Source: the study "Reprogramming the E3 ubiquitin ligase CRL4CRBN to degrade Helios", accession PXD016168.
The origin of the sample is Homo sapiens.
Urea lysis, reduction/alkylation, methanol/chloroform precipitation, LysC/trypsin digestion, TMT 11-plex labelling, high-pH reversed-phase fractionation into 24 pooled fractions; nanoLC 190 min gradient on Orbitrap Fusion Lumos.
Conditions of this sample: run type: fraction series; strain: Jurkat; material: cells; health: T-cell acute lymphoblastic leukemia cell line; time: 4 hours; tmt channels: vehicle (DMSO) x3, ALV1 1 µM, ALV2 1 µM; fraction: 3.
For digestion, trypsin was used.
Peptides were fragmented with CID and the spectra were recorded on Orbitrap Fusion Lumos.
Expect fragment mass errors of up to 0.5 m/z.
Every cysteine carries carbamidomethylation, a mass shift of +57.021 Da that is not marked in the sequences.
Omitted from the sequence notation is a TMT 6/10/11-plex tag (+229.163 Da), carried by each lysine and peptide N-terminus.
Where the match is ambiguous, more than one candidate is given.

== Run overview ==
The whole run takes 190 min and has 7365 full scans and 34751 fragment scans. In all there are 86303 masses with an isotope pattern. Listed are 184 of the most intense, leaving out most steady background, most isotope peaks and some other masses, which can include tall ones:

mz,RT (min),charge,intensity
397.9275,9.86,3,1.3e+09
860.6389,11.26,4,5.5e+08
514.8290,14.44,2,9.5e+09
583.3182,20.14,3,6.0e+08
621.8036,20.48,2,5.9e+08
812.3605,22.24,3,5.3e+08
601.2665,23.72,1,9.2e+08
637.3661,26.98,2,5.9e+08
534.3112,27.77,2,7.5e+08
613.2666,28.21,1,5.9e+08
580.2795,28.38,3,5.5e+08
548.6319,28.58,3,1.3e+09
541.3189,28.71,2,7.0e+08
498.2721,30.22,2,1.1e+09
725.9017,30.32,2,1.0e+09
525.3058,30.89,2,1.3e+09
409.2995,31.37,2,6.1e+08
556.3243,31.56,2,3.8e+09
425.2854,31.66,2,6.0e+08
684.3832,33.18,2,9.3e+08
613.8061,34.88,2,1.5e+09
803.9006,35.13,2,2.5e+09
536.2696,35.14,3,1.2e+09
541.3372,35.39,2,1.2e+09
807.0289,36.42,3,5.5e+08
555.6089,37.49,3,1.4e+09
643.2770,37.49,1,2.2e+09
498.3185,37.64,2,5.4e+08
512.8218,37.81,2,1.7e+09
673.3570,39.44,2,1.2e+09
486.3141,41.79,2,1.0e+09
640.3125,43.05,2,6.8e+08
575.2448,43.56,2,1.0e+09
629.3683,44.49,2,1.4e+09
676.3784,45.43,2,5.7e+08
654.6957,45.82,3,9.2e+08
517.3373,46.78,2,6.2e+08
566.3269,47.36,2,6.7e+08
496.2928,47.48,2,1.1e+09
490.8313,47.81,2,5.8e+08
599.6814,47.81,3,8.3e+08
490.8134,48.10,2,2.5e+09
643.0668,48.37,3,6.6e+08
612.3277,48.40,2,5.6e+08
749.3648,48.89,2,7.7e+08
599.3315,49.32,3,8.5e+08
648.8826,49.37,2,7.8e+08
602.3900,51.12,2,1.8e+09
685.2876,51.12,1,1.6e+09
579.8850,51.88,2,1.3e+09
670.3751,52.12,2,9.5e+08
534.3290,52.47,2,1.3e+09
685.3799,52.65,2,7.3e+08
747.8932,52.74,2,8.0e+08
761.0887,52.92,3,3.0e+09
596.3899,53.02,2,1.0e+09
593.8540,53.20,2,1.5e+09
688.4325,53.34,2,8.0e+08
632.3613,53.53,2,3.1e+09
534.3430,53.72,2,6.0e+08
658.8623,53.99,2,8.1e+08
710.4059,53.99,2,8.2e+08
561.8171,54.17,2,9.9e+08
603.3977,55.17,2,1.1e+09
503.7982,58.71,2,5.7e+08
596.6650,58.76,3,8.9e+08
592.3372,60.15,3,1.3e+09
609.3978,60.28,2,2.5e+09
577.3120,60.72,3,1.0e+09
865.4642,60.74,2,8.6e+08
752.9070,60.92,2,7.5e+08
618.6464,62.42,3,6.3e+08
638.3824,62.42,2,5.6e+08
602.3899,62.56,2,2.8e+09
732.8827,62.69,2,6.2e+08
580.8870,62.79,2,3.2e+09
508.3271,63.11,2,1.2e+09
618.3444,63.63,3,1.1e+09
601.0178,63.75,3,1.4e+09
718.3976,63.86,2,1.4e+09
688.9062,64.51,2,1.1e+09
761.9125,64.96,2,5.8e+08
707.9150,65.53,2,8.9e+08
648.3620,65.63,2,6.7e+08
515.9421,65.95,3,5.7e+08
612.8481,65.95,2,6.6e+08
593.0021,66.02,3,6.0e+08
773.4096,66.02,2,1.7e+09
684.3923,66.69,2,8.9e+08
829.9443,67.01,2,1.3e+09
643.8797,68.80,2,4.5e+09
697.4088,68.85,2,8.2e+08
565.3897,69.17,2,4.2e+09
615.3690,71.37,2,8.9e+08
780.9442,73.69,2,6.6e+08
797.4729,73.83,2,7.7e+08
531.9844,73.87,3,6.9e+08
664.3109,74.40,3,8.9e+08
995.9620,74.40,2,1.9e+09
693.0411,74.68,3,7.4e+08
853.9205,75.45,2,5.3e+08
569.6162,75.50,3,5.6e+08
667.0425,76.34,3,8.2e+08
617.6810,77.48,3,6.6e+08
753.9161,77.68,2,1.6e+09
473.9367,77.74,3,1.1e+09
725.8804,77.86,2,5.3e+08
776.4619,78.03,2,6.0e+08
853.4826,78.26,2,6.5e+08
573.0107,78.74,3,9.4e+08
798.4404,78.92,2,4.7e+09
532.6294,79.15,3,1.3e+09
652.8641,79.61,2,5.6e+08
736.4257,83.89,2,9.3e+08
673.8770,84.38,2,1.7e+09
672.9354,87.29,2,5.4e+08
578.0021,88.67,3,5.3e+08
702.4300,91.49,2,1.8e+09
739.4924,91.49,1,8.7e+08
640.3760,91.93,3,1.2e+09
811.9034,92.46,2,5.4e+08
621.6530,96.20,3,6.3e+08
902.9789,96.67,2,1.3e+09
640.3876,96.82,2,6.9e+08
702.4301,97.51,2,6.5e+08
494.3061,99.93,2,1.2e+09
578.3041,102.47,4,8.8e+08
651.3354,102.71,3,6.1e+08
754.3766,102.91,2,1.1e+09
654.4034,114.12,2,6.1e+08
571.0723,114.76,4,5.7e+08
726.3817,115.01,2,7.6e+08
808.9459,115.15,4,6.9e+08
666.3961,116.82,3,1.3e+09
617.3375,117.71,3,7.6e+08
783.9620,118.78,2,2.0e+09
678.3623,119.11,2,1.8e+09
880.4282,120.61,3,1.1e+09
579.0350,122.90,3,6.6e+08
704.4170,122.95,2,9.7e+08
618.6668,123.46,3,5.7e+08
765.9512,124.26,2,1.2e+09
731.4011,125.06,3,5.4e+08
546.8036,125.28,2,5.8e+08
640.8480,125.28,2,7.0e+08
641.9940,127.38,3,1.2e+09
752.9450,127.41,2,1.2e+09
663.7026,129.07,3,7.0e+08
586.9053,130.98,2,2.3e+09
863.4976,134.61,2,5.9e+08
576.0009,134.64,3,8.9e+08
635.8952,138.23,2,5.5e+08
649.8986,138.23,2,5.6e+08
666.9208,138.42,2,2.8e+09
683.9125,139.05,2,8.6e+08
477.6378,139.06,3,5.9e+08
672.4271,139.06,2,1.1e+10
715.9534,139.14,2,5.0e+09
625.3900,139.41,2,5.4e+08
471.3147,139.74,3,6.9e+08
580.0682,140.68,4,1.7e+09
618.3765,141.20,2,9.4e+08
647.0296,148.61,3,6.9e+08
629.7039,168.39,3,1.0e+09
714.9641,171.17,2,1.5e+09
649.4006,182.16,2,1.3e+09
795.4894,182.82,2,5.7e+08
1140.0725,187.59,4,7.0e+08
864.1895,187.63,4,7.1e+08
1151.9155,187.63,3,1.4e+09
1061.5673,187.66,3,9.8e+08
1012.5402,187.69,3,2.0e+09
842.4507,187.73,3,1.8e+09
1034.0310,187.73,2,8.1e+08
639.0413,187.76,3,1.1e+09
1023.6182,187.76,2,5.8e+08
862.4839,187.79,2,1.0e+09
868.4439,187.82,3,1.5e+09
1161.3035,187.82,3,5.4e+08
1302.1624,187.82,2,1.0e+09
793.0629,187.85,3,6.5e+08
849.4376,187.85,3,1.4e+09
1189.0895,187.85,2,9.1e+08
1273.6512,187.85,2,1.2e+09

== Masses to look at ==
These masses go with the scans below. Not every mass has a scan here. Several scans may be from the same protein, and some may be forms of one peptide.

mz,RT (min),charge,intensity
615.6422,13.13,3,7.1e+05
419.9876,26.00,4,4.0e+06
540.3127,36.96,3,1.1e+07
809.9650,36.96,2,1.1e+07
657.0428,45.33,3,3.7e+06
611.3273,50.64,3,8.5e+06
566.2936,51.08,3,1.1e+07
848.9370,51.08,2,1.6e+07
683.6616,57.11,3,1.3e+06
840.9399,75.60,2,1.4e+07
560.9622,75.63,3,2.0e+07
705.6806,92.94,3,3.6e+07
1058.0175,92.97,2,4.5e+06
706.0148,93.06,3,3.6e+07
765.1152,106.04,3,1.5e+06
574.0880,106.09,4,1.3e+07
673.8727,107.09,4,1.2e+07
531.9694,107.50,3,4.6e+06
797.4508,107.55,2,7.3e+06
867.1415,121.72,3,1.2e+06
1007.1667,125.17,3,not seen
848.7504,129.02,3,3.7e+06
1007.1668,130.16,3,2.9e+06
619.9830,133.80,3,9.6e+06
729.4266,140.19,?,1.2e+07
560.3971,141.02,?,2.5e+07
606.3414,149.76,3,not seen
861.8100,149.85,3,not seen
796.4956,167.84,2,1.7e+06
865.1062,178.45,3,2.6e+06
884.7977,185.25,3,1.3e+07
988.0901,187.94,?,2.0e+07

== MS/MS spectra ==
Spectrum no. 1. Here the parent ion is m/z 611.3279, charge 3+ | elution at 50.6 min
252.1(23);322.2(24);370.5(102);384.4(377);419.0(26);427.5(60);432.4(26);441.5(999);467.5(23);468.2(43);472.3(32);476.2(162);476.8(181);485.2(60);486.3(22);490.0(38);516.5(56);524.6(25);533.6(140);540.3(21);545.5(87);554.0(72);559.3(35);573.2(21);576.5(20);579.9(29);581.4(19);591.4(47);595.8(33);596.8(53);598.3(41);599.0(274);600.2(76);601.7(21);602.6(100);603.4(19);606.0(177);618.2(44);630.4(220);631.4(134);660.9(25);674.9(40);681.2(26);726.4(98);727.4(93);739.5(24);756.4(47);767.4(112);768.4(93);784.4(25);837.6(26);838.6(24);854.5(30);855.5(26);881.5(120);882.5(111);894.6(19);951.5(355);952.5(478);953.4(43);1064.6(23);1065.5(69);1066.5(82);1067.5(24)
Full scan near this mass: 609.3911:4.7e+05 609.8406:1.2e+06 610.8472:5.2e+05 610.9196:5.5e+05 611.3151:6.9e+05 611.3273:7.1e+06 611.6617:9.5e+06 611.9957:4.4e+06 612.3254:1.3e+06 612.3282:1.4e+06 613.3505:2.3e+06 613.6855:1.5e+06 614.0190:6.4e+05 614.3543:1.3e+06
Explained peaks:
322.2 → y2 +FR
485.2 → y3 +Y
598.3 → y4 +I
726.4 → y5 +Q
854.5 → y6 +Q
951.5 → y7 +P
476.2 → y7^2
1065.5 → y8 +N
533.6 → y8^2
472.3 → b2 +LE
559.3 → b3 +S
630.4 → b4 +A
767.4 → b5 +H
384.4 → b5^2
881.5 → b6 +N
441.5 → b6^2
490.0 → b7^2 +P
468.2 → y3-NH3
739.5 → a5
486.3 → y3 13C
Suggested sequence: LESAHNPQQIYFR
Chance of being right: 99%
From: Cytosolic carboxypeptidase 1 (AGTPBP1, Q9UPW5)

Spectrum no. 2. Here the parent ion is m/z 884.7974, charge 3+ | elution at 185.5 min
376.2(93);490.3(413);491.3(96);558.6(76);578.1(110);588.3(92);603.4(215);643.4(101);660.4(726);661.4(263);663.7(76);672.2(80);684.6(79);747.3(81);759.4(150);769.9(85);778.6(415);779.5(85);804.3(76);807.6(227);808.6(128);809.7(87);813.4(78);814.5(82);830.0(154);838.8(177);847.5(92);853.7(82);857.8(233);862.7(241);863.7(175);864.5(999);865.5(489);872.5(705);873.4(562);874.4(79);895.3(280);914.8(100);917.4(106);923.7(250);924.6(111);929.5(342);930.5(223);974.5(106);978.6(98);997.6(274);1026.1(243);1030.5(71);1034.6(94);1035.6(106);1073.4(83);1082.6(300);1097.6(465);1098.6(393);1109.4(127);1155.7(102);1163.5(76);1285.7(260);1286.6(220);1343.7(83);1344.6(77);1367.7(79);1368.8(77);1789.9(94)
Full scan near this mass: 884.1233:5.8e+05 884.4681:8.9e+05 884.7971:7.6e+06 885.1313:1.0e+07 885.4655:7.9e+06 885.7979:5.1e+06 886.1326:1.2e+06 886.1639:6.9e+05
Explained peaks:
376.2 → y1 +K
490.3 → y2 +N
603.4 → y3 +I
660.4 → y4 +G
807.6 → y5 +F
864.5 → y6 +G
1034.6 → y8 +GI
1163.5 → y9 +E
1367.7 → y11 +GM[Oxidation]
684.6 → y11^2
778.6 → y13^2 +GM
862.7 → y15^2 +PA
588.3 → b4
759.4 → b6 +GN
872.5 → b7 +I
929.5 → b8 +G
1097.6 → b10 +PA
578.1 → b11^2 +G
1285.7 → b12 +M
672.2 → b13^2 +G
838.8 → b16^2 +M[Oxidation]EG
895.3 → b17^2 +I
923.7 → b18^2 +G
847.5 → y6-NH3
643.4 → b12^2 or y4-NH3
491.3 → y2 13C
661.4 → y4 13C
808.6 → y5 13C
865.5 → y6 13C
930.5 → b8 13C
1286.6 → b12 13C
1368.8 → y11 13C
Suggested sequence: GIGMGNIGPAGMGM[Oxidation]EGIGFGINK
Chance of being right: 95%
From: Heterogeneous nuclear ribonucleoprotein M (HNRNPM, P52272)

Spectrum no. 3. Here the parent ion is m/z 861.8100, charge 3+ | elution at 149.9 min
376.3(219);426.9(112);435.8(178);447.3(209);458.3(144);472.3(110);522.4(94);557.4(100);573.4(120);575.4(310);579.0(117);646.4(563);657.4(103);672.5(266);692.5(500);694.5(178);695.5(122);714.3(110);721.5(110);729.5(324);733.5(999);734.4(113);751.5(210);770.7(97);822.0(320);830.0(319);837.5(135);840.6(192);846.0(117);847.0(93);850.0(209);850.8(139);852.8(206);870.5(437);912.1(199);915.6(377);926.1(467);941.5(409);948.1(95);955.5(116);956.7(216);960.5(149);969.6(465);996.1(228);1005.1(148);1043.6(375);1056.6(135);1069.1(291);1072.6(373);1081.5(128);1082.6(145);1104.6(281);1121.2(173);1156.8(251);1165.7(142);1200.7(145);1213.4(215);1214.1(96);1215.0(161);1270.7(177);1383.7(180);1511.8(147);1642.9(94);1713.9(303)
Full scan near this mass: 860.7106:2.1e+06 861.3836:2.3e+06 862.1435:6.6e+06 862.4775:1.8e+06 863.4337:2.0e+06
Explained peaks:
376.3 → y1 +K
447.3 → y2 +A
575.4 → y3 +Q
646.4 → y4 +A
733.5 → y5 +S
870.5 → y6 +H
435.8 → y6^2
941.5 → y7 +A
1072.6 → y8 +M
1200.7 → y9 +Q
657.4 → y10^2 +L
714.3 → y11^2 +N
956.7 → y15^2
1056.6 → y17^2 +TV
1121.2 → y18^2 +E
472.3 → b2 +LE
573.4 → b3 +T
672.5 → b4 +V
729.5 → b5 +G
915.6 → b6 +W
458.3 → b6^2
1043.6 → b7 +Q
1156.8 → b8 +L
579.0 → b8^2
1270.7 → b9 +N
1383.7 → b10 +L
692.5 → b10^2
1511.8 → b11 +Q
1642.9 → b12 +M
822.0 → b12^2
1713.9 → b13 +A
926.1 → b14^2 +H
969.6 → b15^2 +S
1005.1 → b16^2 +A
1069.1 → b17^2 +Q
1104.6 → b18^2 +A
960.5 → b15-H2O^2
996.1 → b16-H2O^2
557.4 → y3-H2O or y13^3
734.4 → y5 13C
Suggested sequence: LETVGWQLNLQMAHSAQAK
Chance of being right: 99%
From: COMM domain-containing protein 10 (COMMD10, Q9Y6G5)

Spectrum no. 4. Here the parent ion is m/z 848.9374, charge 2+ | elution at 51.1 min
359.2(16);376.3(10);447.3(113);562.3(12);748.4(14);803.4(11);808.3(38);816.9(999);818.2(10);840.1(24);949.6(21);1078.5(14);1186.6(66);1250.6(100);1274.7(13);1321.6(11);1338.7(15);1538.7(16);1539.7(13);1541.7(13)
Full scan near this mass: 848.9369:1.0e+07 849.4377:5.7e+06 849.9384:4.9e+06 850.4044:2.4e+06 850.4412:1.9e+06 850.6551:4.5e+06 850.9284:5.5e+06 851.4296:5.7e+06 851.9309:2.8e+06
Explained peaks:
376.3 → y1 +K
447.3 → y2 +A
562.3 → y3 +D
949.6 → y6 +NCL
748.4 → b4
1250.6 → b8
840.1 → parent-H2O^2
Suggested sequence: EM[Oxidation]IENCLDAK
Chance of being right: 99%
From: DNA mismatch repair protein Mlh1 (MLH1, P40692)

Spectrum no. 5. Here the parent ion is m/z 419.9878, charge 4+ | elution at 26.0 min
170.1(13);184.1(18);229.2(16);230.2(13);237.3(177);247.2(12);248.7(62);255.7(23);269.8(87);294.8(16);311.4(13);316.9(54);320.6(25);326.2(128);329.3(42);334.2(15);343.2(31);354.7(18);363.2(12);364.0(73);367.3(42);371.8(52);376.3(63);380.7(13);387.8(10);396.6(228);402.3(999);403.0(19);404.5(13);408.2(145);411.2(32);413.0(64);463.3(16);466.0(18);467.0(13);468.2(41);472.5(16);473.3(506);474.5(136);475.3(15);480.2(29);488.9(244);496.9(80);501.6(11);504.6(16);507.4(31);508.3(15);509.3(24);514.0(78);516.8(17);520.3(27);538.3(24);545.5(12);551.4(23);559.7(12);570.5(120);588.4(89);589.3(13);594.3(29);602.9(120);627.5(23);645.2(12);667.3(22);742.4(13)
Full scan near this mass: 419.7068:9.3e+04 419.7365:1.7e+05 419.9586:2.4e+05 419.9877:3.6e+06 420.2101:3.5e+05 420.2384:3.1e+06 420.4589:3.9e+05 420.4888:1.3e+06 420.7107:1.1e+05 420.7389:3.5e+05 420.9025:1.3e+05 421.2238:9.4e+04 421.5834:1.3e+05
Explained peaks:
376.3 → y1 +K
473.3 → y2 +P
237.3 → y2^2
588.4 → y3 +D
468.2 → y6^2 +PHL
496.9 → y7^2 +G
570.5 → y8^2 +F
627.5 → y9^2 +N
367.3 → b1 +H
538.3 → b3 +GN
269.8 → b3^2
343.2 → b4^2 +F
371.8 → b5^2 +G
488.9 → b7^2 +PH
602.9 → b9^2 +LD
402.3 → b9^3
520.3 → b3-H2O
667.3 → b4-H2O
326.2 → b7^3 or y7-NH3^3
589.3 → y3 13C
Suggested sequence: HGNFGPHLDPK
Chance of being right: 99%
From: Sex comb on midleg-like protein 2 (SCML2, Q9UQR0)

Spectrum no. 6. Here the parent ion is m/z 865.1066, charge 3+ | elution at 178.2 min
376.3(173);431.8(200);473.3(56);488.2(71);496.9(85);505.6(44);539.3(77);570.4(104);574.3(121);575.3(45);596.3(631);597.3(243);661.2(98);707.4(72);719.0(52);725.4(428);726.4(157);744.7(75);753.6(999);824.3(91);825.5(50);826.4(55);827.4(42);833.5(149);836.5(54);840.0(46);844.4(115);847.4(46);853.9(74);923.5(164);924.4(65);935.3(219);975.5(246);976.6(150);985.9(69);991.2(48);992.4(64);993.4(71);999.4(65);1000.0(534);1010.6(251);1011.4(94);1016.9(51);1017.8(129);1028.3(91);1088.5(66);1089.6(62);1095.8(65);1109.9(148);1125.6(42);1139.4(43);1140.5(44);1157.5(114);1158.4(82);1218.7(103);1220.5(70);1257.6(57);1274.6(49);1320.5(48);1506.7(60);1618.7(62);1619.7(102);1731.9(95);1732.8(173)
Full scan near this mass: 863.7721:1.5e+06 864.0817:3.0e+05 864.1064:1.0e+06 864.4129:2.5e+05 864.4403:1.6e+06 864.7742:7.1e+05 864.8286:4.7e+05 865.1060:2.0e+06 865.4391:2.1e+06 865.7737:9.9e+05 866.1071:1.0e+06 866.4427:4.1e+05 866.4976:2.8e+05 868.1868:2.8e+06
Explained peaks:
376.3 → y1 +K
539.3 → y2 +Y
596.3 → y3 +G
725.4 → y4 +E
431.8 → y5^2 +H
975.5 → y6 +L
488.2 → y6^2
1088.5 → y7 +L
719.0 → y10^2 +YNA
574.3 → b3 +DND
824.3 → b5 +SY
923.5 → b6 +V
1157.5 → b8 +SF
1320.5 → b9 +Y
753.6 → b11^2 +NA
1618.7 → b12 +L
1731.9 → b13 +L
935.3 → b14^2 +H
999.4 → b15^2 +E
1028.3 → b16^2 +G
1109.9 → b17^2 +Y
707.4 → y4-H2O
844.4 → y5-H2O
992.4 → b7-H2O
993.4 → b7-NH3
1140.5 → b8-NH3
661.2 → b4 or b9^2
1010.6 → y15^2 or b7
575.3 → b3 13C
597.3 → y3 13C
726.4 → y4 13C
825.5 → b5 13C
924.4 → b6 13C
976.6 → y6 13C
1158.4 → b8 13C
Suggested sequence: DNDSYVSFYNALLHEGYK
Chance of being right: 99%
From: Apoptotic protease-activating factor 1 (APAF1, O14727)

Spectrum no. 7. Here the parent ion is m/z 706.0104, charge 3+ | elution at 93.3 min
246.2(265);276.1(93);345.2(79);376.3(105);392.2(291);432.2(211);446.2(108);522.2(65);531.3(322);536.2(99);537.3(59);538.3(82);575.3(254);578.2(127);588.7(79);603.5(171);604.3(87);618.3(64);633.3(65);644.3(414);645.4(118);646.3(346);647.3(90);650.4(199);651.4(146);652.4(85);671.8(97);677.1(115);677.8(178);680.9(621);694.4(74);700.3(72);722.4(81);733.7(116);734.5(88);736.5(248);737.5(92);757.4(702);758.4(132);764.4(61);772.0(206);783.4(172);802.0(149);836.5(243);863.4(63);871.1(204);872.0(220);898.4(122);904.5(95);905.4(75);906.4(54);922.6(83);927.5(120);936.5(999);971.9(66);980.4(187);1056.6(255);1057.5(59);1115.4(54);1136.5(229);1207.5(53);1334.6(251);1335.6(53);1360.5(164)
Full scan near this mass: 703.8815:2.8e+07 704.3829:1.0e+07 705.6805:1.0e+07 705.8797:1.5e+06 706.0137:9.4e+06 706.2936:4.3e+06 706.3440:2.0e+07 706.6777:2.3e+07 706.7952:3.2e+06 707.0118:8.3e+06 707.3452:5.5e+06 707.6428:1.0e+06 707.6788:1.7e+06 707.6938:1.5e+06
Explained peaks:
376.3 → y1 +K
536.2 → y2 +C
764.4 → y4 +LN[Deamidated]
578.2 → y7^2 +DEF
736.5 → y10^2 +CVG
446.2 → b2 +ES
904.5 → b6
603.5 → b9^2 +GDE
677.1 → b10^2 +F
733.7 → b11^2 +L
633.3 → y3-H2O
1334.6 → b10-H2O
700.3 → parent-H2O^3
1335.6 → b10-H2O 13C
Suggested sequence: ESAQCVGDEFLN[Deamidated]CK
Chance of being right: 80%
From: Sorting nexin-8 (SNX8, Q9Y5X2), if the peptide is right

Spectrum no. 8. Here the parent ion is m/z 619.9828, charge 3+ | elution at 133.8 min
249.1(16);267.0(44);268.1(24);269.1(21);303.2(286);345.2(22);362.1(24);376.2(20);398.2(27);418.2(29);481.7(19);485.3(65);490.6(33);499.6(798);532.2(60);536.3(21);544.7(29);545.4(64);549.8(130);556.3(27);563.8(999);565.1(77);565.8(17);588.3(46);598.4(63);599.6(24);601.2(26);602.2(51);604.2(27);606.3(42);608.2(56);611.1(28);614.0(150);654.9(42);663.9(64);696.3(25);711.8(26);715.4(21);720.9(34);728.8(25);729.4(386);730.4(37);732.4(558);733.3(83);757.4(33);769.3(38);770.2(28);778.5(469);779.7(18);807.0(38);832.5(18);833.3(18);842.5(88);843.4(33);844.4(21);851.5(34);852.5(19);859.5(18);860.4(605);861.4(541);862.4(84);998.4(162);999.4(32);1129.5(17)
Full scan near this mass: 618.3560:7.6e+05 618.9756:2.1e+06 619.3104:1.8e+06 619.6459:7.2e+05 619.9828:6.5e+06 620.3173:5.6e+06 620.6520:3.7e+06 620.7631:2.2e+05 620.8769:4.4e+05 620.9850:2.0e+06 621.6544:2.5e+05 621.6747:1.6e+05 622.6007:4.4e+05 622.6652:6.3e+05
Explained peaks:
303.2 → y3 +GAR
418.2 → y4 +D
532.2 → y5 +N
732.4 → y7 +LS
998.4 → y9 +HE
1129.5 → y10 +M
757.4 → y14^2
345.2 → b1 +D
545.4 → b3 +LS
729.4 → b5 +AL
860.4 → b6 +M
563.8 → b8^2 +HE
663.9 → b10^2 +LS
720.9 → b11^2 +N
778.5 → b12^2 +D
807.0 → b13^2 +G
602.2 → y6-NH3
715.4 → y7-NH3
598.4 → b4-H2O
588.3 → a4
499.6 → b7^2 or y9^2
842.5 → b14^2 or b6-H2O
614.0 → parent-H2O^3
730.4 → b5 13C
733.3 → y7 13C
999.4 → y9 13C
Suggested sequence: DLSALMHELSNDGAR
Chance of being right: 99%
From: BTB/POZ domain-containing protein 10 (BTBD10, Q9BSF8)

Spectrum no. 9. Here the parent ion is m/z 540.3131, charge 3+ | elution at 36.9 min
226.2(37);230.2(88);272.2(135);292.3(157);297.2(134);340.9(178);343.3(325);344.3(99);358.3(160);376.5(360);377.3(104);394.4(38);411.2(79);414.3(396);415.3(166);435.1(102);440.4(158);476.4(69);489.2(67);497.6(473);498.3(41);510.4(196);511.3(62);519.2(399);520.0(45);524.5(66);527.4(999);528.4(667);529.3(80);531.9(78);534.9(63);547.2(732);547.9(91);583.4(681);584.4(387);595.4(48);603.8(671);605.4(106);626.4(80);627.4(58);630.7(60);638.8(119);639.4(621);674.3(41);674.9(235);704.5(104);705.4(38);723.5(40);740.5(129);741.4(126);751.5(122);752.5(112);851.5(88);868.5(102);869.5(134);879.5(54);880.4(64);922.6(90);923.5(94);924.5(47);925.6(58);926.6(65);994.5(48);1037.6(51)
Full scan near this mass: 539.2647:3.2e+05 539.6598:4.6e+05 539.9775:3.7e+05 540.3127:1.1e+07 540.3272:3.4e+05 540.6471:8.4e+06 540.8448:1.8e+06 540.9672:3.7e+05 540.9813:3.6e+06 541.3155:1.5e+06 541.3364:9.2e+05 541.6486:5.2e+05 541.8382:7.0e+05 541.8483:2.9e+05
Explained peaks:
272.2 → y2 +PR
343.3 → y3 +A
414.3 → y4 +A
527.4 → y5 +L
626.4 → y6 +V
740.5 → y7 +N
868.5 → y8 +Q
435.1 → y8^2
519.2 → y10^2 +PA
358.3 → b1 +Q
583.4 → b3 +PQ
292.3 → b3^2
340.9 → b4^2 +P
751.5 → b5 +A
376.5 → b5^2
879.5 → b6 +Q
440.4 → b6^2
497.6 → b7^2 +N
547.2 → b8^2 +V
603.8 → b9^2 +L
638.8 → b10^2 +A
922.6 → y9-NH3
851.5 → y8-NH3 or a6
Suggested sequence: QPQPAQNVLAAPR
Chance of being right: 99%
From: DNA-directed RNA polymerase II subunit GRINL1A, isoforms 4/5 (POLR2M, Q6EEV4)

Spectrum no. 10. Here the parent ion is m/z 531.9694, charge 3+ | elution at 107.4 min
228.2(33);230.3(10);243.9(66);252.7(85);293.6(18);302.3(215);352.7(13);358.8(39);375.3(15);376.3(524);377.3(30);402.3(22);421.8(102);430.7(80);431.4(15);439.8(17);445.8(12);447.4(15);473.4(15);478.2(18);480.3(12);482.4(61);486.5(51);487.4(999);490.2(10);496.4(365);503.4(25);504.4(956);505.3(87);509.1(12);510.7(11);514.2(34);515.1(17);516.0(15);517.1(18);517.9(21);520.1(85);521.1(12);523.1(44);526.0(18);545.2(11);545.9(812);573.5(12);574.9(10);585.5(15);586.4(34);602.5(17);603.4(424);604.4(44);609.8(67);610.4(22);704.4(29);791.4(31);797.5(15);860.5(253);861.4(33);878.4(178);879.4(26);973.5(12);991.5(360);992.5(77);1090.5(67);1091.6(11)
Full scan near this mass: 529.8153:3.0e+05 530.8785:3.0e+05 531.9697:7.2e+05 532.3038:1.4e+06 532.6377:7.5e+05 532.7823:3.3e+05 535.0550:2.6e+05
Explained peaks:
376.3 → y1 +K
504.4 → y2 +Q
252.7 → y2^2
603.4 → y3 +V
302.3 → y3^2
358.8 → y4^2 +I
402.3 → y5^2 +S
704.4 → b4
791.4 → b5 +S
878.4 → b6 +S
991.5 → b7 +I
496.4 → b7^2
1090.5 → b8 +V
545.9 → b8^2
609.8 → b9^2 +Q
586.4 → y3-NH3
860.5 → b6-H2O
430.7 → b6-H2O^2
487.4 → b7-H2O^2
377.3 → y1 13C
505.3 → y2 13C
604.4 → y3 13C
861.4 → b6-H2O 13C
879.4 → b6 13C
992.5 → b7 13C
1091.6 → b8 13C
Suggested sequence: LDDMSSIVQK
Chance of being right: 99%
From: Nuclear RNA export factor 1 (NXF1, Q9UBU9)

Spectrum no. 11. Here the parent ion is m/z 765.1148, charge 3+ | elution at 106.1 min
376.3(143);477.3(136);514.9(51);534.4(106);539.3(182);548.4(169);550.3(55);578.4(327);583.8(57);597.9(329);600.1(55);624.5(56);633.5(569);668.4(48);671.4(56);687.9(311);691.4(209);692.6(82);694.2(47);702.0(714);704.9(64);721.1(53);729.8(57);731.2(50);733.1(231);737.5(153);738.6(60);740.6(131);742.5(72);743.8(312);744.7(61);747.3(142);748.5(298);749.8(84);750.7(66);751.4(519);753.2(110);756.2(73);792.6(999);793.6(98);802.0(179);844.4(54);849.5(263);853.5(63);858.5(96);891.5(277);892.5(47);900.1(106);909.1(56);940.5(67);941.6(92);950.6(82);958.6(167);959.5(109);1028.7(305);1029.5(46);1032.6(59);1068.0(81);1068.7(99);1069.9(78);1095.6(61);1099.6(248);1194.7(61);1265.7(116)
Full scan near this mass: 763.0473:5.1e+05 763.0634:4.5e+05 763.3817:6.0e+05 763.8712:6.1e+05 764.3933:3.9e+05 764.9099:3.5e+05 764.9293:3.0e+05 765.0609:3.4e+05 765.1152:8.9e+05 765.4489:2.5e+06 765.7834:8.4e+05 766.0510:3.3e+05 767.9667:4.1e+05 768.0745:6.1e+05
Explained peaks:
376.3 → y1 +K
477.3 → y2 +T
578.4 → y3 +T
691.4 → y4 +I
792.6 → y5 +T
891.5 → y6 +V
1028.7 → y7 +H
514.9 → y7^2
1099.6 → y8 +A
550.3 → y8^2
600.1 → y9^2 +V
668.4 → y10^2 +H
671.4 → b5
958.6 → b8 +SIS
1095.6 → b9 +H
548.4 → b9^2
1194.7 → b10 +V
597.9 → b10^2
1265.7 → b11 +A
633.5 → b11^2
702.0 → b12^2 +H
751.4 → b13^2 +V
802.0 → b14^2 +T
858.5 → b15^2 +I
909.1 → b16^2 +T
853.5 → b7-H2O
940.5 → b8-H2O
539.3 → b9-H2O^2
624.5 → b11-H2O^2
742.5 → b13-H2O^2
849.5 → b15-H2O^2
900.1 → b16-H2O^2
950.6 → b17-H2O^2
793.6 → y5 13C
892.5 → y6 13C
1029.5 → y7 13C
Suggested sequence: GEALASISHVAHVTITTK
Chance of being right: 99%
From: DNA mismatch repair protein Mlh1 (MLH1, P40692)

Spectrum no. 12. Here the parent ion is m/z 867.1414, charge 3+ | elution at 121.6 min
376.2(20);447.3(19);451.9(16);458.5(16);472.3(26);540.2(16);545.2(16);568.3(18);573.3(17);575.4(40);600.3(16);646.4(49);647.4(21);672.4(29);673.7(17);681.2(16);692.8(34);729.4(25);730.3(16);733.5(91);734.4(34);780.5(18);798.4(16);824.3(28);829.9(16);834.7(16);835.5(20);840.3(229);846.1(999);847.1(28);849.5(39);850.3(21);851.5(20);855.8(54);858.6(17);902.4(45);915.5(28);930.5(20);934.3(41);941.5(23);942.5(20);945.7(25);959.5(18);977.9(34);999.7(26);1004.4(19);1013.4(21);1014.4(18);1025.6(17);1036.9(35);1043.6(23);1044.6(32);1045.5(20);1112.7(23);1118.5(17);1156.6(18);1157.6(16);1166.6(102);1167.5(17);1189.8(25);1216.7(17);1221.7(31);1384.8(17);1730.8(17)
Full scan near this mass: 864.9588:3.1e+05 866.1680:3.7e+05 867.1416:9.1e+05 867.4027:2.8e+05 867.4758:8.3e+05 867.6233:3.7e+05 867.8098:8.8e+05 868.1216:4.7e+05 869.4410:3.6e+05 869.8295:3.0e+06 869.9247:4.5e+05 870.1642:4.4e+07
Compared with scan 3, the neutral mass is about 15.99 Da heavier. Recurring here: that scan's b5, b6, b7, y1, y3, y4, y5 and y7. Shifted by that mass, divided by the ion's charge: scan 3's b14^2 to 934.3, b18^2 to 1112.7.
Explained peaks:
376.2 → y1 +K
575.4 → y3 +QA
646.4 → y4 +A
733.5 → y5 +S
941.5 → y7 +AH
472.3 → b2 +LE
573.3 → b3 +T
672.4 → b4 +V
729.4 → b5 +G
915.5 → b6 +W
1043.6 → b7 +Q
934.3 → b14^2
1112.7 → b18^2
647.4 → y4 13C
734.4 → y5 13C
Suggested sequence: LETVGWQLNLQM[Oxidation]AHSAQAK
Chance of being right: 99%
From: COMM domain-containing protein 10 (COMMD10, Q9Y6G5)

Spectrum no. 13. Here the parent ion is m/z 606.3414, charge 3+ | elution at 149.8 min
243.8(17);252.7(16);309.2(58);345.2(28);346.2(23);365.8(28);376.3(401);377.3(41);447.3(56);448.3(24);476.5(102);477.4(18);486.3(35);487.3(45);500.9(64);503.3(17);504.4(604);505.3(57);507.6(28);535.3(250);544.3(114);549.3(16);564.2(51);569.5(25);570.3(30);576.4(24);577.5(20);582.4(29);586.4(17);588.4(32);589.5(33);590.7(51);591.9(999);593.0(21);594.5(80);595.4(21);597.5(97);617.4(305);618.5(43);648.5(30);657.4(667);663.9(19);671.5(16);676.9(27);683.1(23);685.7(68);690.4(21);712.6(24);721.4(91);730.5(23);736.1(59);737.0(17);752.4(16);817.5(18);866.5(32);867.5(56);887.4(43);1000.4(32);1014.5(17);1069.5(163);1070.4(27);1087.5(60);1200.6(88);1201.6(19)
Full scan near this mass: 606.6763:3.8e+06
Explained peaks:
376.3 → y1 +K
504.4 → y2 +Q
617.4 → y3 +L
309.2 → y3^2
730.5 → y4 +I
365.8 → y4^2
817.5 → y5 +S
345.2 → b1 +D
887.4 → b5
1000.4 → b6 +L
500.9 → b6^2
1087.5 → b7 +S
544.3 → b7^2
1200.6 → b8 +I
657.4 → b9^2 +L
721.4 → b10^2 +Q
486.3 → y2-H2O
487.3 → y2-NH3
1069.5 → b7-H2O
535.3 → b7-H2O^2
591.9 → b8-H2O^2
648.5 → b9-H2O^2
377.3 → y1 13C
505.3 → y2 13C
618.5 → y3 13C
1070.4 → b7-H2O 13C
1201.6 → b8 13C
Suggested sequence: DYYTDLSILQK
Chance of being right: 99%
From: Apoptotic protease-activating factor 1 (APAF1, O14727)

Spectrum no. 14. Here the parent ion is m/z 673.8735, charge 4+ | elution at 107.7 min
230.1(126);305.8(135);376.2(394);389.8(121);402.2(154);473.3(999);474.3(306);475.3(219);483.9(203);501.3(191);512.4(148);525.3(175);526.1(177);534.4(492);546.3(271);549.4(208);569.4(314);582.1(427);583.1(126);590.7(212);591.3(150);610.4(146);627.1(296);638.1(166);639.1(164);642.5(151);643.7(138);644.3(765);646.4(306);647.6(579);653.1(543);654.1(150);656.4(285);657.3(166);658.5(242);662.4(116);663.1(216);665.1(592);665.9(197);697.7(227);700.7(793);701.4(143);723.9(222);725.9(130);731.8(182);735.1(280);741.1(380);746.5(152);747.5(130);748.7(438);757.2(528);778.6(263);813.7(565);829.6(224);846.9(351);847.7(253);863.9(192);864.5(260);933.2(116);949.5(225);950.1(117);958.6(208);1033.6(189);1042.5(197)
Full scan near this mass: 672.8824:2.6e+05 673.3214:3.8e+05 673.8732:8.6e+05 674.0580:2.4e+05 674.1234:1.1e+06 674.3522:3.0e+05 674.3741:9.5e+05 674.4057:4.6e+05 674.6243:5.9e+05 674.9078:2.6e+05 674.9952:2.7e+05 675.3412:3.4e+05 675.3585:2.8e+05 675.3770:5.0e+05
Explained peaks:
376.2 → y1 +K
473.3 → y2 +P
610.4 → y3 +H
305.8 → y3^2
389.8 → y5^2 +PA
627.1 → y10^2
700.7 → y11^2 +F
757.2 → y12^2 +I
813.7 → y13^2 +L
863.9 → y14^2 +T
665.1 → y16^3 +QH
829.6 → b5
483.9 → b6^2 +H
534.4 → b7^2 +T
647.6 → b9^2 +LI
569.4 → y9^2 or b3-H2O
778.6 → y5 or b11^2
Suggested sequence: MLINQHTLIFDGSTNPAHPK
Chance of being right: 99%
From: [Pyruvate dehydrogenase (acetyl-transferring)] kinase isozyme 2, mitochondrial (PDK2, Q15119)

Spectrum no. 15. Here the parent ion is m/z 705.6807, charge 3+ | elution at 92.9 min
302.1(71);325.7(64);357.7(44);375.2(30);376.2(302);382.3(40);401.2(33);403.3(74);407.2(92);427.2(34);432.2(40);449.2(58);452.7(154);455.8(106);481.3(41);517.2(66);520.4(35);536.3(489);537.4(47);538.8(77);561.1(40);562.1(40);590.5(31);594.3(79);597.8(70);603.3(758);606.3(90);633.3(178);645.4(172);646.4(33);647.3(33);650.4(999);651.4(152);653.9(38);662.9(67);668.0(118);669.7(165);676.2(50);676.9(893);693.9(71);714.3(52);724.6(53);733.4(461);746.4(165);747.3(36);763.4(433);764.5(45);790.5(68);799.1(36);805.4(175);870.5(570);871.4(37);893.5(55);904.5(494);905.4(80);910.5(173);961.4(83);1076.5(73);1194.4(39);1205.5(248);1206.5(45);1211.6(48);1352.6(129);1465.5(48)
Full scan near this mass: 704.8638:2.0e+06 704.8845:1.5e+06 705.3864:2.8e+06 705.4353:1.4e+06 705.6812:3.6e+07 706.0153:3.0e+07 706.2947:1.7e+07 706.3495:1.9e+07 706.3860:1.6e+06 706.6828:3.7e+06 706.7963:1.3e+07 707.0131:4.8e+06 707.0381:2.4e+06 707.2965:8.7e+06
Explained peaks:
376.2 → y1 +K
536.3 → y2 +C
650.4 → y3 +N
325.7 → y3^2
763.4 → y4 +L
382.3 → y4^2
910.5 → y5 +F
455.8 → y5^2
520.4 → y6^2 +E
1211.6 → y8 +GD
606.3 → y8^2
517.2 → b3 +ESA
645.4 → b4 +Q
805.4 → b5 +C
904.5 → b6 +V
452.7 → b6^2
961.4 → b7 +G
481.3 → b7^2
1076.5 → b8 +D
538.8 → b8^2
1205.5 → b9 +E
603.3 → b9^2
1352.6 → b10 +F
676.9 → b10^2
1465.5 → b11 +L
733.4 → b11^2
790.5 → b12^2 +N
870.5 → b13^2 +C
633.3 → y3-NH3
746.4 → y4-NH3
893.5 → y5-NH3
594.3 → b9-H2O^2
668.0 → b10-H2O^2
537.4 → y2 13C
646.4 → b4 13C
651.4 → y3 13C
747.3 → y4-NH3 13C
764.5 → y4 13C
905.4 → b6 13C
1206.5 → b9 13C
Suggested sequence: ESAQCVGDEFLNCK
Chance of being right: 99%
From: Sorting nexin-8 (SNX8, Q9Y5X2)

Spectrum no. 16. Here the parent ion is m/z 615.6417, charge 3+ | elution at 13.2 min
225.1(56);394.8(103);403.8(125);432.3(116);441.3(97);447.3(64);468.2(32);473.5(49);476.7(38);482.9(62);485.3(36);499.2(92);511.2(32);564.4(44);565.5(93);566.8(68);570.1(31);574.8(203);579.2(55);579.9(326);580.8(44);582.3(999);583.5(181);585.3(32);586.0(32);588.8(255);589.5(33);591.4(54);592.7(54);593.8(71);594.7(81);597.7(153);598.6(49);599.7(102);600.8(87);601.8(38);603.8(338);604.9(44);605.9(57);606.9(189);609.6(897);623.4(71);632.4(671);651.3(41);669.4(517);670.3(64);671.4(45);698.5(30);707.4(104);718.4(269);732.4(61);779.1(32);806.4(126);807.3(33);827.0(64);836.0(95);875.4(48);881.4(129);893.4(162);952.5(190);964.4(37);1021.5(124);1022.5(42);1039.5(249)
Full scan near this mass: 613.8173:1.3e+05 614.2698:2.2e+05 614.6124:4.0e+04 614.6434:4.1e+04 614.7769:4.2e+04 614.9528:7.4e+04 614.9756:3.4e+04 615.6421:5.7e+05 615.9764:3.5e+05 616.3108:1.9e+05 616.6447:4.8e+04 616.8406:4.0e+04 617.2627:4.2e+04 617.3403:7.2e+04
Explained peaks:
582.3 → y5
669.4 → y6 +S
806.4 → y7 +H
403.8 → y7^2
893.4 → y8 +S
447.3 → y8^2
964.4 → y9 +A
482.9 → y9^2
707.4 → y13^2
718.4 → b5
881.4 → b6 +Y
441.3 → b6^2
952.5 → b7 +A
476.7 → b7^2
1039.5 → b8 +S
588.8 → b9^2 +H
632.4 → b10^2 +S
779.1 → b13^2 +PPV
836.0 → b14^2 +N
651.3 → y6-H2O
394.8 → y7-H2O^2
875.4 → y8-H2O
1021.5 → b8-H2O
511.2 → b8-H2O^2
579.9 → b9-H2O^2
609.6 → parent-H2O^3
583.5 → y5 13C
670.3 → y6 13C
807.3 → y7 13C
Suggested sequence: SDATNYASHSPPVNR
Chance of being right: 99%
From: AMSH-like protease (STAMBPL1, Q96FJ0)

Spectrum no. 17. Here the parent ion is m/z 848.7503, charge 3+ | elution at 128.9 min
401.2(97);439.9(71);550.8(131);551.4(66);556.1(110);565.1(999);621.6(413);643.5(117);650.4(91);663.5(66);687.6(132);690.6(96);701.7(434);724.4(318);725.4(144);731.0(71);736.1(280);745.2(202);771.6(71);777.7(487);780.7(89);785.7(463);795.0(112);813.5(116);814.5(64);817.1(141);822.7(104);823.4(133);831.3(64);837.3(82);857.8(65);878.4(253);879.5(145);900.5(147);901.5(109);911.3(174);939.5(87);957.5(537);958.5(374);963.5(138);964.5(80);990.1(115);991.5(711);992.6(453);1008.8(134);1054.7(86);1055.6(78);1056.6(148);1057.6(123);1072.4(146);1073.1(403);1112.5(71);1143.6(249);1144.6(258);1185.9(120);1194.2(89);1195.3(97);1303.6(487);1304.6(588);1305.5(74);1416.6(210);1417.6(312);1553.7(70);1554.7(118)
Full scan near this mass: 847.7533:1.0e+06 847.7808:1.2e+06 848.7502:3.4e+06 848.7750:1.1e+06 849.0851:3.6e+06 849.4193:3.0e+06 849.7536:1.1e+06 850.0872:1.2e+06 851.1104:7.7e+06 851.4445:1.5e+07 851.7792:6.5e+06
Explained peaks:
650.4 → y5
813.5 → y6 +Y
900.5 → y7 +S
957.5 → y8 +G
1056.6 → y9 +V
1143.6 → y10 +S
1303.6 → y11 +C
1416.6 → y12 +L
1553.7 → y13 +H
777.7 → y13^2
911.3 → y16^2 +PGI
724.4 → b4
878.4 → b6 +PG
439.9 → b6^2
991.5 → b7 +I
565.1 → b8^2 +H
621.6 → b9^2 +L
701.7 → b10^2 +C
745.2 → b11^2 +S
822.7 → b13^2 +VG
1112.5 → b18^2
1185.9 → b19^2 +F
643.5 → y11-H2O^2
963.5 → a7
725.4 → b4 13C
814.5 → y6 13C
879.5 → b6 13C
958.5 → y8 13C
992.6 → b7 13C
1057.6 → y9 13C
Suggested sequence: GYCNPGIHLCSVGSYTINFR
Chance of being right: 99%
From: Zinc finger CCCH-type antiviral protein 1 (ZC3HAV1, Q7Z2W4)

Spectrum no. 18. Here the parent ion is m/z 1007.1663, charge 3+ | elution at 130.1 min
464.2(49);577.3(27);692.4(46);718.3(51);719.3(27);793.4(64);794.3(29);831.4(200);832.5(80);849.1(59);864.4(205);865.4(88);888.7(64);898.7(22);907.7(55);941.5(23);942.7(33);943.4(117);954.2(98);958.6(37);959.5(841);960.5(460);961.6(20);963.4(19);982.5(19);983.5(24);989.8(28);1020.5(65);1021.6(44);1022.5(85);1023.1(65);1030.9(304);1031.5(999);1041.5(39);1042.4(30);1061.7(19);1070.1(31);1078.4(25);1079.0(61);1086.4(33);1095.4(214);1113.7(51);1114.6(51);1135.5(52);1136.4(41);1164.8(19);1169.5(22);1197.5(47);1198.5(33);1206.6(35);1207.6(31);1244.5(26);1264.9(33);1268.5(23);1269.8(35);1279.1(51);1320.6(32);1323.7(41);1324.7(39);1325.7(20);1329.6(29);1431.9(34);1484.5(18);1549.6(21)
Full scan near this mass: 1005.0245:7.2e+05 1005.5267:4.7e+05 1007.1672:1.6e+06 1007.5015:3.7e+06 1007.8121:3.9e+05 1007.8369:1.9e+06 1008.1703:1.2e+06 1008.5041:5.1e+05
Explained peaks:
464.2 → y4
577.3 → y5 +I
692.4 → y6 +D
793.4 → y7 +T
864.4 → y8 +A
1020.5 → y10 +GV
1135.5 → y11 +D
1206.6 → y12 +A
1320.6 → y13 +N
1549.6 → y15 +NN[Deamidated]
954.2 → y18^2 +PLF
1030.9 → y20^2 +PG
1095.4 → y21^2 +Q
831.4 → b6
959.5 → b7 +Q
1113.7 → b9 +PG
943.4 → b16^2
941.5 → b7-H2O
1022.5 → y20-NH3^2 or y20-H2O^2
794.3 → y7 13C
832.5 → b6 13C
865.4 → y8 13C
960.5 → b7 13C
1021.6 → y10 13C
1136.4 → y11 13C
1207.6 → y12 13C
Suggested sequence: SGTQDIQPGPLFNN[Deamidated]NADGVATDITSTR
Chance of being right: 45%
Not ruled out: SGTQDIQPGPLFN[Deamidated]NNADGVATDITSTR (prob. 45%); SGTQDIQPGPLFNNN[Deamidated]ADGVATDITSTR (prob. 10%)
Same sequence; the site is what is uncertain.
From: Zinc finger CCCH-type antiviral protein 1 (ZC3HAV1, Q7Z2W4)

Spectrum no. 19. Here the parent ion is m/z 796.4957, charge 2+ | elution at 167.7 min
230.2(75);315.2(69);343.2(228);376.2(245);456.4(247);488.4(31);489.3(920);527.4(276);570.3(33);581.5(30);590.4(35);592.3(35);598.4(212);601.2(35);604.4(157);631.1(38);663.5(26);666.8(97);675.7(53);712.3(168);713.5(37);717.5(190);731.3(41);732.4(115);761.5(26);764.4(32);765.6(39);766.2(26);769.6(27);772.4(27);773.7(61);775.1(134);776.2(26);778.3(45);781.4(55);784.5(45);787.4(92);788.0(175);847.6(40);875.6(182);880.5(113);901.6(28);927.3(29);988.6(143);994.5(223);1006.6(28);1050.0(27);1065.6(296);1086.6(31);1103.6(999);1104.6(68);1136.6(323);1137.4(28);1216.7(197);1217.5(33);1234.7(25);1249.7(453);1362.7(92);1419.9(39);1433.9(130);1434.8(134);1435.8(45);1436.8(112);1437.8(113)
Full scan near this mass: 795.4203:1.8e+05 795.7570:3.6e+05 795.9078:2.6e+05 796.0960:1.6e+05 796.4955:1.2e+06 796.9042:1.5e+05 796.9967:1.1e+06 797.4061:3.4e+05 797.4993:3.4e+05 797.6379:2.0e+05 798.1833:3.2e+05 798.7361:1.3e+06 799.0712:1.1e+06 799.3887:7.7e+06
Explained peaks:
376.2 → y1 +K
489.3 → y2 +I
604.4 → y3 +D
717.5 → y4 +L
880.5 → y5 +Y
994.5 → y6 +N
1065.6 → y7 +A
1136.6 → y8 +A
1249.7 → y9 +L
343.2 → b1 +I
456.4 → b2 +L
527.4 → b3 +A
598.4 → b4 +A
712.3 → b5 +N
875.6 → b6 +Y
988.6 → b7 +L
1103.6 → b8 +D
1216.7 → b9 +I
1086.6 → b8-NH3
315.2 → a1
787.4 → parent-H2O^2
713.5 → b5 13C
1104.6 → b8 13C
Suggested sequence: ILAANYLDIK
Chance of being right: 99%
From: S-phase kinase-associated protein 1 (SKP1, P63208)

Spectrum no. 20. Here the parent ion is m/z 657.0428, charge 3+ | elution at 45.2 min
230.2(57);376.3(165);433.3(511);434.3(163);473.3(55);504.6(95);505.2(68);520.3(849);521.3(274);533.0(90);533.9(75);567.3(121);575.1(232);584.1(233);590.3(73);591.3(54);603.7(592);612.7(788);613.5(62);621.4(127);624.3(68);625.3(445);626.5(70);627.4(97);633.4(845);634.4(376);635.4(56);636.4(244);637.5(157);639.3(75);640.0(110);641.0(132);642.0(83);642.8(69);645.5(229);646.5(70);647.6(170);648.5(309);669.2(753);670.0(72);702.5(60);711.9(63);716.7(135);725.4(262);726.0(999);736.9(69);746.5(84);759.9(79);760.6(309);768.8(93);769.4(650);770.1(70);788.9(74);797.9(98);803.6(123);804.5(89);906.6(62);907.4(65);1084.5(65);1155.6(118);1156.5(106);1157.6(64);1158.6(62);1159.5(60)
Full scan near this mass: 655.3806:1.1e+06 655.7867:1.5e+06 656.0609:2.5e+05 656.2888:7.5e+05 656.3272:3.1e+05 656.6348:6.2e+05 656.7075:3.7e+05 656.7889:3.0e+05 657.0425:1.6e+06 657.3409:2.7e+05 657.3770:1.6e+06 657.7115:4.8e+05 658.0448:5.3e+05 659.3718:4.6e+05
Explained peaks:
376.3 → y1 +K
433.3 → y2 +G
520.3 → y3 +S
633.4 → y4 +I
746.5 → y5 +I
803.6 → y6 +G
567.3 → b3 +SHL
504.6 → b7^2
584.1 → b9^2 +GT
612.7 → b10^2 +G
669.2 → b11^2 +I
725.4 → b12^2 +I
769.4 → b13^2 +S
797.9 → b14^2 +G
636.4 → b4-H2O
434.3 → y2 13C
521.3 → y3 13C
634.4 → y4 13C
Suggested sequence: SHLSPEQGTGIISGK
Chance of being right: 99%
From: Zinc finger and BTB domain-containing protein 8A (ZBTB8A, Q96BR9)

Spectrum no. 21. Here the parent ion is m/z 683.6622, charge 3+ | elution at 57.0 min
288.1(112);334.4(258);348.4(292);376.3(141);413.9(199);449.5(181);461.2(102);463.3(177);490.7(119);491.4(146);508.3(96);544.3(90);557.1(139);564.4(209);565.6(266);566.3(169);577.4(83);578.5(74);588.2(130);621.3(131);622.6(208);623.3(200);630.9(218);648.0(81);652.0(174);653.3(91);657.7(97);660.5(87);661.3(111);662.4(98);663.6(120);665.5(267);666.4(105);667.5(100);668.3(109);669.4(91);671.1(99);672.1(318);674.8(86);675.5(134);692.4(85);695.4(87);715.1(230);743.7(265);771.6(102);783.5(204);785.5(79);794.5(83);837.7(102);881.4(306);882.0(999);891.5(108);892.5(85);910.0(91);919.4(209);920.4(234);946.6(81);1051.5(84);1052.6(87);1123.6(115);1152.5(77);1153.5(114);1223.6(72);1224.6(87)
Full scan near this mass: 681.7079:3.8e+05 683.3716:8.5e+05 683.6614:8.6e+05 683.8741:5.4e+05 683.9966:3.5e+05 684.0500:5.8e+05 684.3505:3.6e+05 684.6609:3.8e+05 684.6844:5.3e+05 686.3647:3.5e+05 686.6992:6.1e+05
Explained peaks:
508.3 → y4
621.3 → y5 +L
891.5 → y8 +GNV
1051.5 → y9 +C
1152.5 → y10 +T
1223.6 → y11 +A
461.2 → b2 +AC
695.4 → b4 +PH
348.4 → b4^2
413.9 → b5^2 +M
449.5 → b6^2 +A
665.5 → b10^2
715.1 → b11^2 +V
771.6 → b12^2 +L
Suggested sequence: ACPHMATCGNVLFEGR
Chance of being right: 99%
From: Cytosolic carboxypeptidase 1 (AGTPBP1, Q9UPW5)

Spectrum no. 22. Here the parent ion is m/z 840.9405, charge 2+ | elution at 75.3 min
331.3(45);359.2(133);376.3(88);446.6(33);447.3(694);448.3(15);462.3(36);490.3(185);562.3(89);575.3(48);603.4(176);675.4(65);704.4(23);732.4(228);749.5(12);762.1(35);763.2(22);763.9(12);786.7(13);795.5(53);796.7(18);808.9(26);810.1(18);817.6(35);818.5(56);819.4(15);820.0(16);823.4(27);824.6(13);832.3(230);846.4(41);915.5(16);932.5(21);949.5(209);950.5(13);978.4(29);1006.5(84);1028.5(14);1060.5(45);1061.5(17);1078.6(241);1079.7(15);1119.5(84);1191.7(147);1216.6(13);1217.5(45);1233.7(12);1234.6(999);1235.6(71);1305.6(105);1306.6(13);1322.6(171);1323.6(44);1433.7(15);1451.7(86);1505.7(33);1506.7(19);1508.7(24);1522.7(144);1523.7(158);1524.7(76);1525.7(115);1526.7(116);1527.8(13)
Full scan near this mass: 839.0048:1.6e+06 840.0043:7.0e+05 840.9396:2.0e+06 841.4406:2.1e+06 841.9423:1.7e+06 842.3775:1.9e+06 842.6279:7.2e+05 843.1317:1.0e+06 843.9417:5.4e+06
Relative to scan 4, the neutral mass is about 15.99 Da lighter. The peaks in common include that scan's y1, y2, y3 and y6. Shifted by that mass: scan 4's b4 to 732.4, b8 to 1234.6.
Explained peaks:
376.3 → y1 +K
447.3 → y2 +A
562.3 → y3 +D
675.4 → y4 +L
949.5 → y6 +NC
1078.6 → y7 +E
1191.7 → y8 +I
1322.6 → y9 +M
359.2 → b1 +E
490.3 → b2 +M
603.4 → b3 +I
732.4 → b4 +E
846.4 → b5 +N
1006.5 → b6 +C
1119.5 → b7 +L
1234.6 → b8 +D
1305.6 → b9 +A
932.5 → y6-NH3
1060.5 → y7-H2O
1216.6 → b8-H2O
1217.5 → b8-NH3
331.3 → a1
462.3 → a2
575.3 → a3
704.4 → a4
978.4 → a6
448.3 → y2 13C
950.5 → y6 13C
1079.7 → y7 13C
1235.6 → b8 13C
1306.6 → b9 13C
1323.6 → y9 13C
Suggested sequence: EMIENCLDAK
Chance of being right: 99%
From: DNA mismatch repair protein Mlh1 (MLH1, P40692)

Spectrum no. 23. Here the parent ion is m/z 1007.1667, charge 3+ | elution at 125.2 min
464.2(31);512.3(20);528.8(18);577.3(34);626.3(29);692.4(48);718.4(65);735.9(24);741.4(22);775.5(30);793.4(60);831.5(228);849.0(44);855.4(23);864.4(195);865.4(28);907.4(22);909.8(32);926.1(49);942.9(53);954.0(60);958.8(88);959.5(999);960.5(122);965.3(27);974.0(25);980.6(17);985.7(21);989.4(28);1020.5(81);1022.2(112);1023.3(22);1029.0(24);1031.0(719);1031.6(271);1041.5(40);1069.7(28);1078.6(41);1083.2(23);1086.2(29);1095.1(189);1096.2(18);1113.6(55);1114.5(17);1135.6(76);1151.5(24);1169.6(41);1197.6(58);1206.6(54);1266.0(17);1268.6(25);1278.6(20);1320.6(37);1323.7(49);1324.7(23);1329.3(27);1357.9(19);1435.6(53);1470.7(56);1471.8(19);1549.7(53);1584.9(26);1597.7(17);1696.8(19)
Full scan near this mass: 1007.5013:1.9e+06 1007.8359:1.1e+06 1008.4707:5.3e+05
Explained peaks:
464.2 → y4
577.3 → y5 +I
692.4 → y6 +D
793.4 → y7 +T
864.4 → y8 +A
1020.5 → y10 +GV
1135.6 → y11 +D
1206.6 → y12 +A
1320.6 → y13 +N
1435.6 → y14 +N[Deamidated]
1549.7 → y15 +N
1696.8 → y16 +F
849.0 → y16^2
954.0 → y18^2 +PL
1031.0 → y20^2 +PG
1095.1 → y21^2 +Q
1151.5 → y22^2 +I
831.5 → b6
959.5 → b7 +Q
1113.6 → b9 +PG
1470.7 → b12 +PLF
1584.9 → b13 +N
907.4 → b15^2 +N[Deamidated]N
942.9 → b16^2 +A
1029.0 → b18^2 +DG
1078.6 → b19^2 +V
1329.3 → b24^2
1022.2 → y20-H2O^2
1069.7 → b19-H2O^2
865.4 → y8 13C
960.5 → b7 13C
1114.5 → b9 13C
1471.8 → b12 13C
Suggested sequence: SGTQDIQPGPLFNN[Deamidated]NADGVATDITSTR
Chance of being right: 75%
Not ruled out: SGTQDIQPGPLFNNN[Deamidated]ADGVATDITSTR (prob. 20%)
Same sequence; the site is what is uncertain.
From: Zinc finger CCCH-type antiviral protein 1 (ZC3HAV1, Q7Z2W4)

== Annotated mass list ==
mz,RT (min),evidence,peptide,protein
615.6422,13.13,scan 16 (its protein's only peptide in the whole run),SDATNYASHSPPVNR,STAMBPL1 (rests on one peptide)
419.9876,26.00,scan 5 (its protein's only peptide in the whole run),HGNFGPHLDPK,SCML2 (rests on one peptide)
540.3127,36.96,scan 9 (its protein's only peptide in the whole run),QPQPAQNVLAAPR,POLR2M (rests on one peptide)
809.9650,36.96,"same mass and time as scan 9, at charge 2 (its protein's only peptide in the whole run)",QPQPAQNVLAAPR,POLR2M (rests on one peptide)
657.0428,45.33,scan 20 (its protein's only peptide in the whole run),SHLSPEQGTGIISGK,ZBTB8A (rests on one peptide)
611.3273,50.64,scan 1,LESAHNPQQIYFR,AGTPBP1
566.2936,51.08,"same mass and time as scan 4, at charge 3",EM[Oxidation]IENCLDAK,MLH1
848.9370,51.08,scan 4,EM[Oxidation]IENCLDAK,MLH1
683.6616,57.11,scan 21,ACPHMATCGNVLFEGR,AGTPBP1
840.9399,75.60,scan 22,EMIENCLDAK,MLH1
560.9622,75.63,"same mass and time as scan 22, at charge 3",EMIENCLDAK,MLH1
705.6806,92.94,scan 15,ESAQCVGDEFLNCK,SNX8
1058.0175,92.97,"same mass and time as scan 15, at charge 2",ESAQCVGDEFLNCK,SNX8
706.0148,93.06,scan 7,ESAQCVGDEFLN[Deamidated]CK (uncertain),"SNX8, if the peptide is right"
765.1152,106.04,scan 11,GEALASISHVAHVTITTK,MLH1
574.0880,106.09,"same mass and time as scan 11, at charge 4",GEALASISHVAHVTITTK,MLH1
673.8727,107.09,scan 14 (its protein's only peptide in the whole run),MLINQHTLIFDGSTNPAHPK,PDK2 (rests on one peptide)
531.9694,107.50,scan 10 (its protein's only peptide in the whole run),LDDMSSIVQK,NXF1 (rests on one peptide)
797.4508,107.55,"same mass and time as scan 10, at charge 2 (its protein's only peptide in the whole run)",LDDMSSIVQK,NXF1 (rests on one peptide)
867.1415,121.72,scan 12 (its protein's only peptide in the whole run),LETVGWQLNLQM[Oxidation]AHSAQAK,COMMD10 (rests on one peptide)
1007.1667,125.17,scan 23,SGTQDIQPGPLFNN[Deamidated]NADGVATDITSTR (site uncertain),ZC3HAV1
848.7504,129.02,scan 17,GYCNPGIHLCSVGSYTINFR,ZC3HAV1
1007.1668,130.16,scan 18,SGTQDIQPGPLFNN[Deamidated]NADGVATDITSTR (site uncertain),ZC3HAV1
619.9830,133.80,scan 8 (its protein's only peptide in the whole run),DLSALMHELSNDGAR,BTBD10 (rests on one peptide)
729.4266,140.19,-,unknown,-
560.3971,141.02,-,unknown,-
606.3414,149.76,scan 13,DYYTDLSILQK,APAF1
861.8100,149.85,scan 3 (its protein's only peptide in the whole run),LETVGWQLNLQMAHSAQAK,COMMD10 (rests on one peptide)
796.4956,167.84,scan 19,ILAANYLDIK,SKP1
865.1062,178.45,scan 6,DNDSYVSFYNALLHEGYK,APAF1
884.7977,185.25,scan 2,GIGMGNIGPAGMGM[Oxidation]EGIGFGINK,HNRNPM
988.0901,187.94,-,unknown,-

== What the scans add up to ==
- Scans 1 and 21: 2 peptides of Cytosolic carboxypeptidase 1 (AGTPBP1, Q9UPW5). These scans cover residues 570-585 and 862-874 of its 1226 residues.
- Scans 4, 11 and 22: 2 peptides of DNA mismatch repair protein Mlh1 (MLH1, P40692). These scans cover residues 34-43 and 101-118 of its 756 residues.
- Scans 6 and 13: 2 peptides of Apoptotic protease-activating factor 1 (APAF1, O14727). These scans cover residues 64-81 and 381-391 of its 1248 residues.
- Scans 17, 18 and 23: 2 peptides of Zinc finger CCCH-type antiviral protein 1 (ZC3HAV1, Q7Z2W4). These scans cover residues 417-443 and 558-577 of its 902 residues.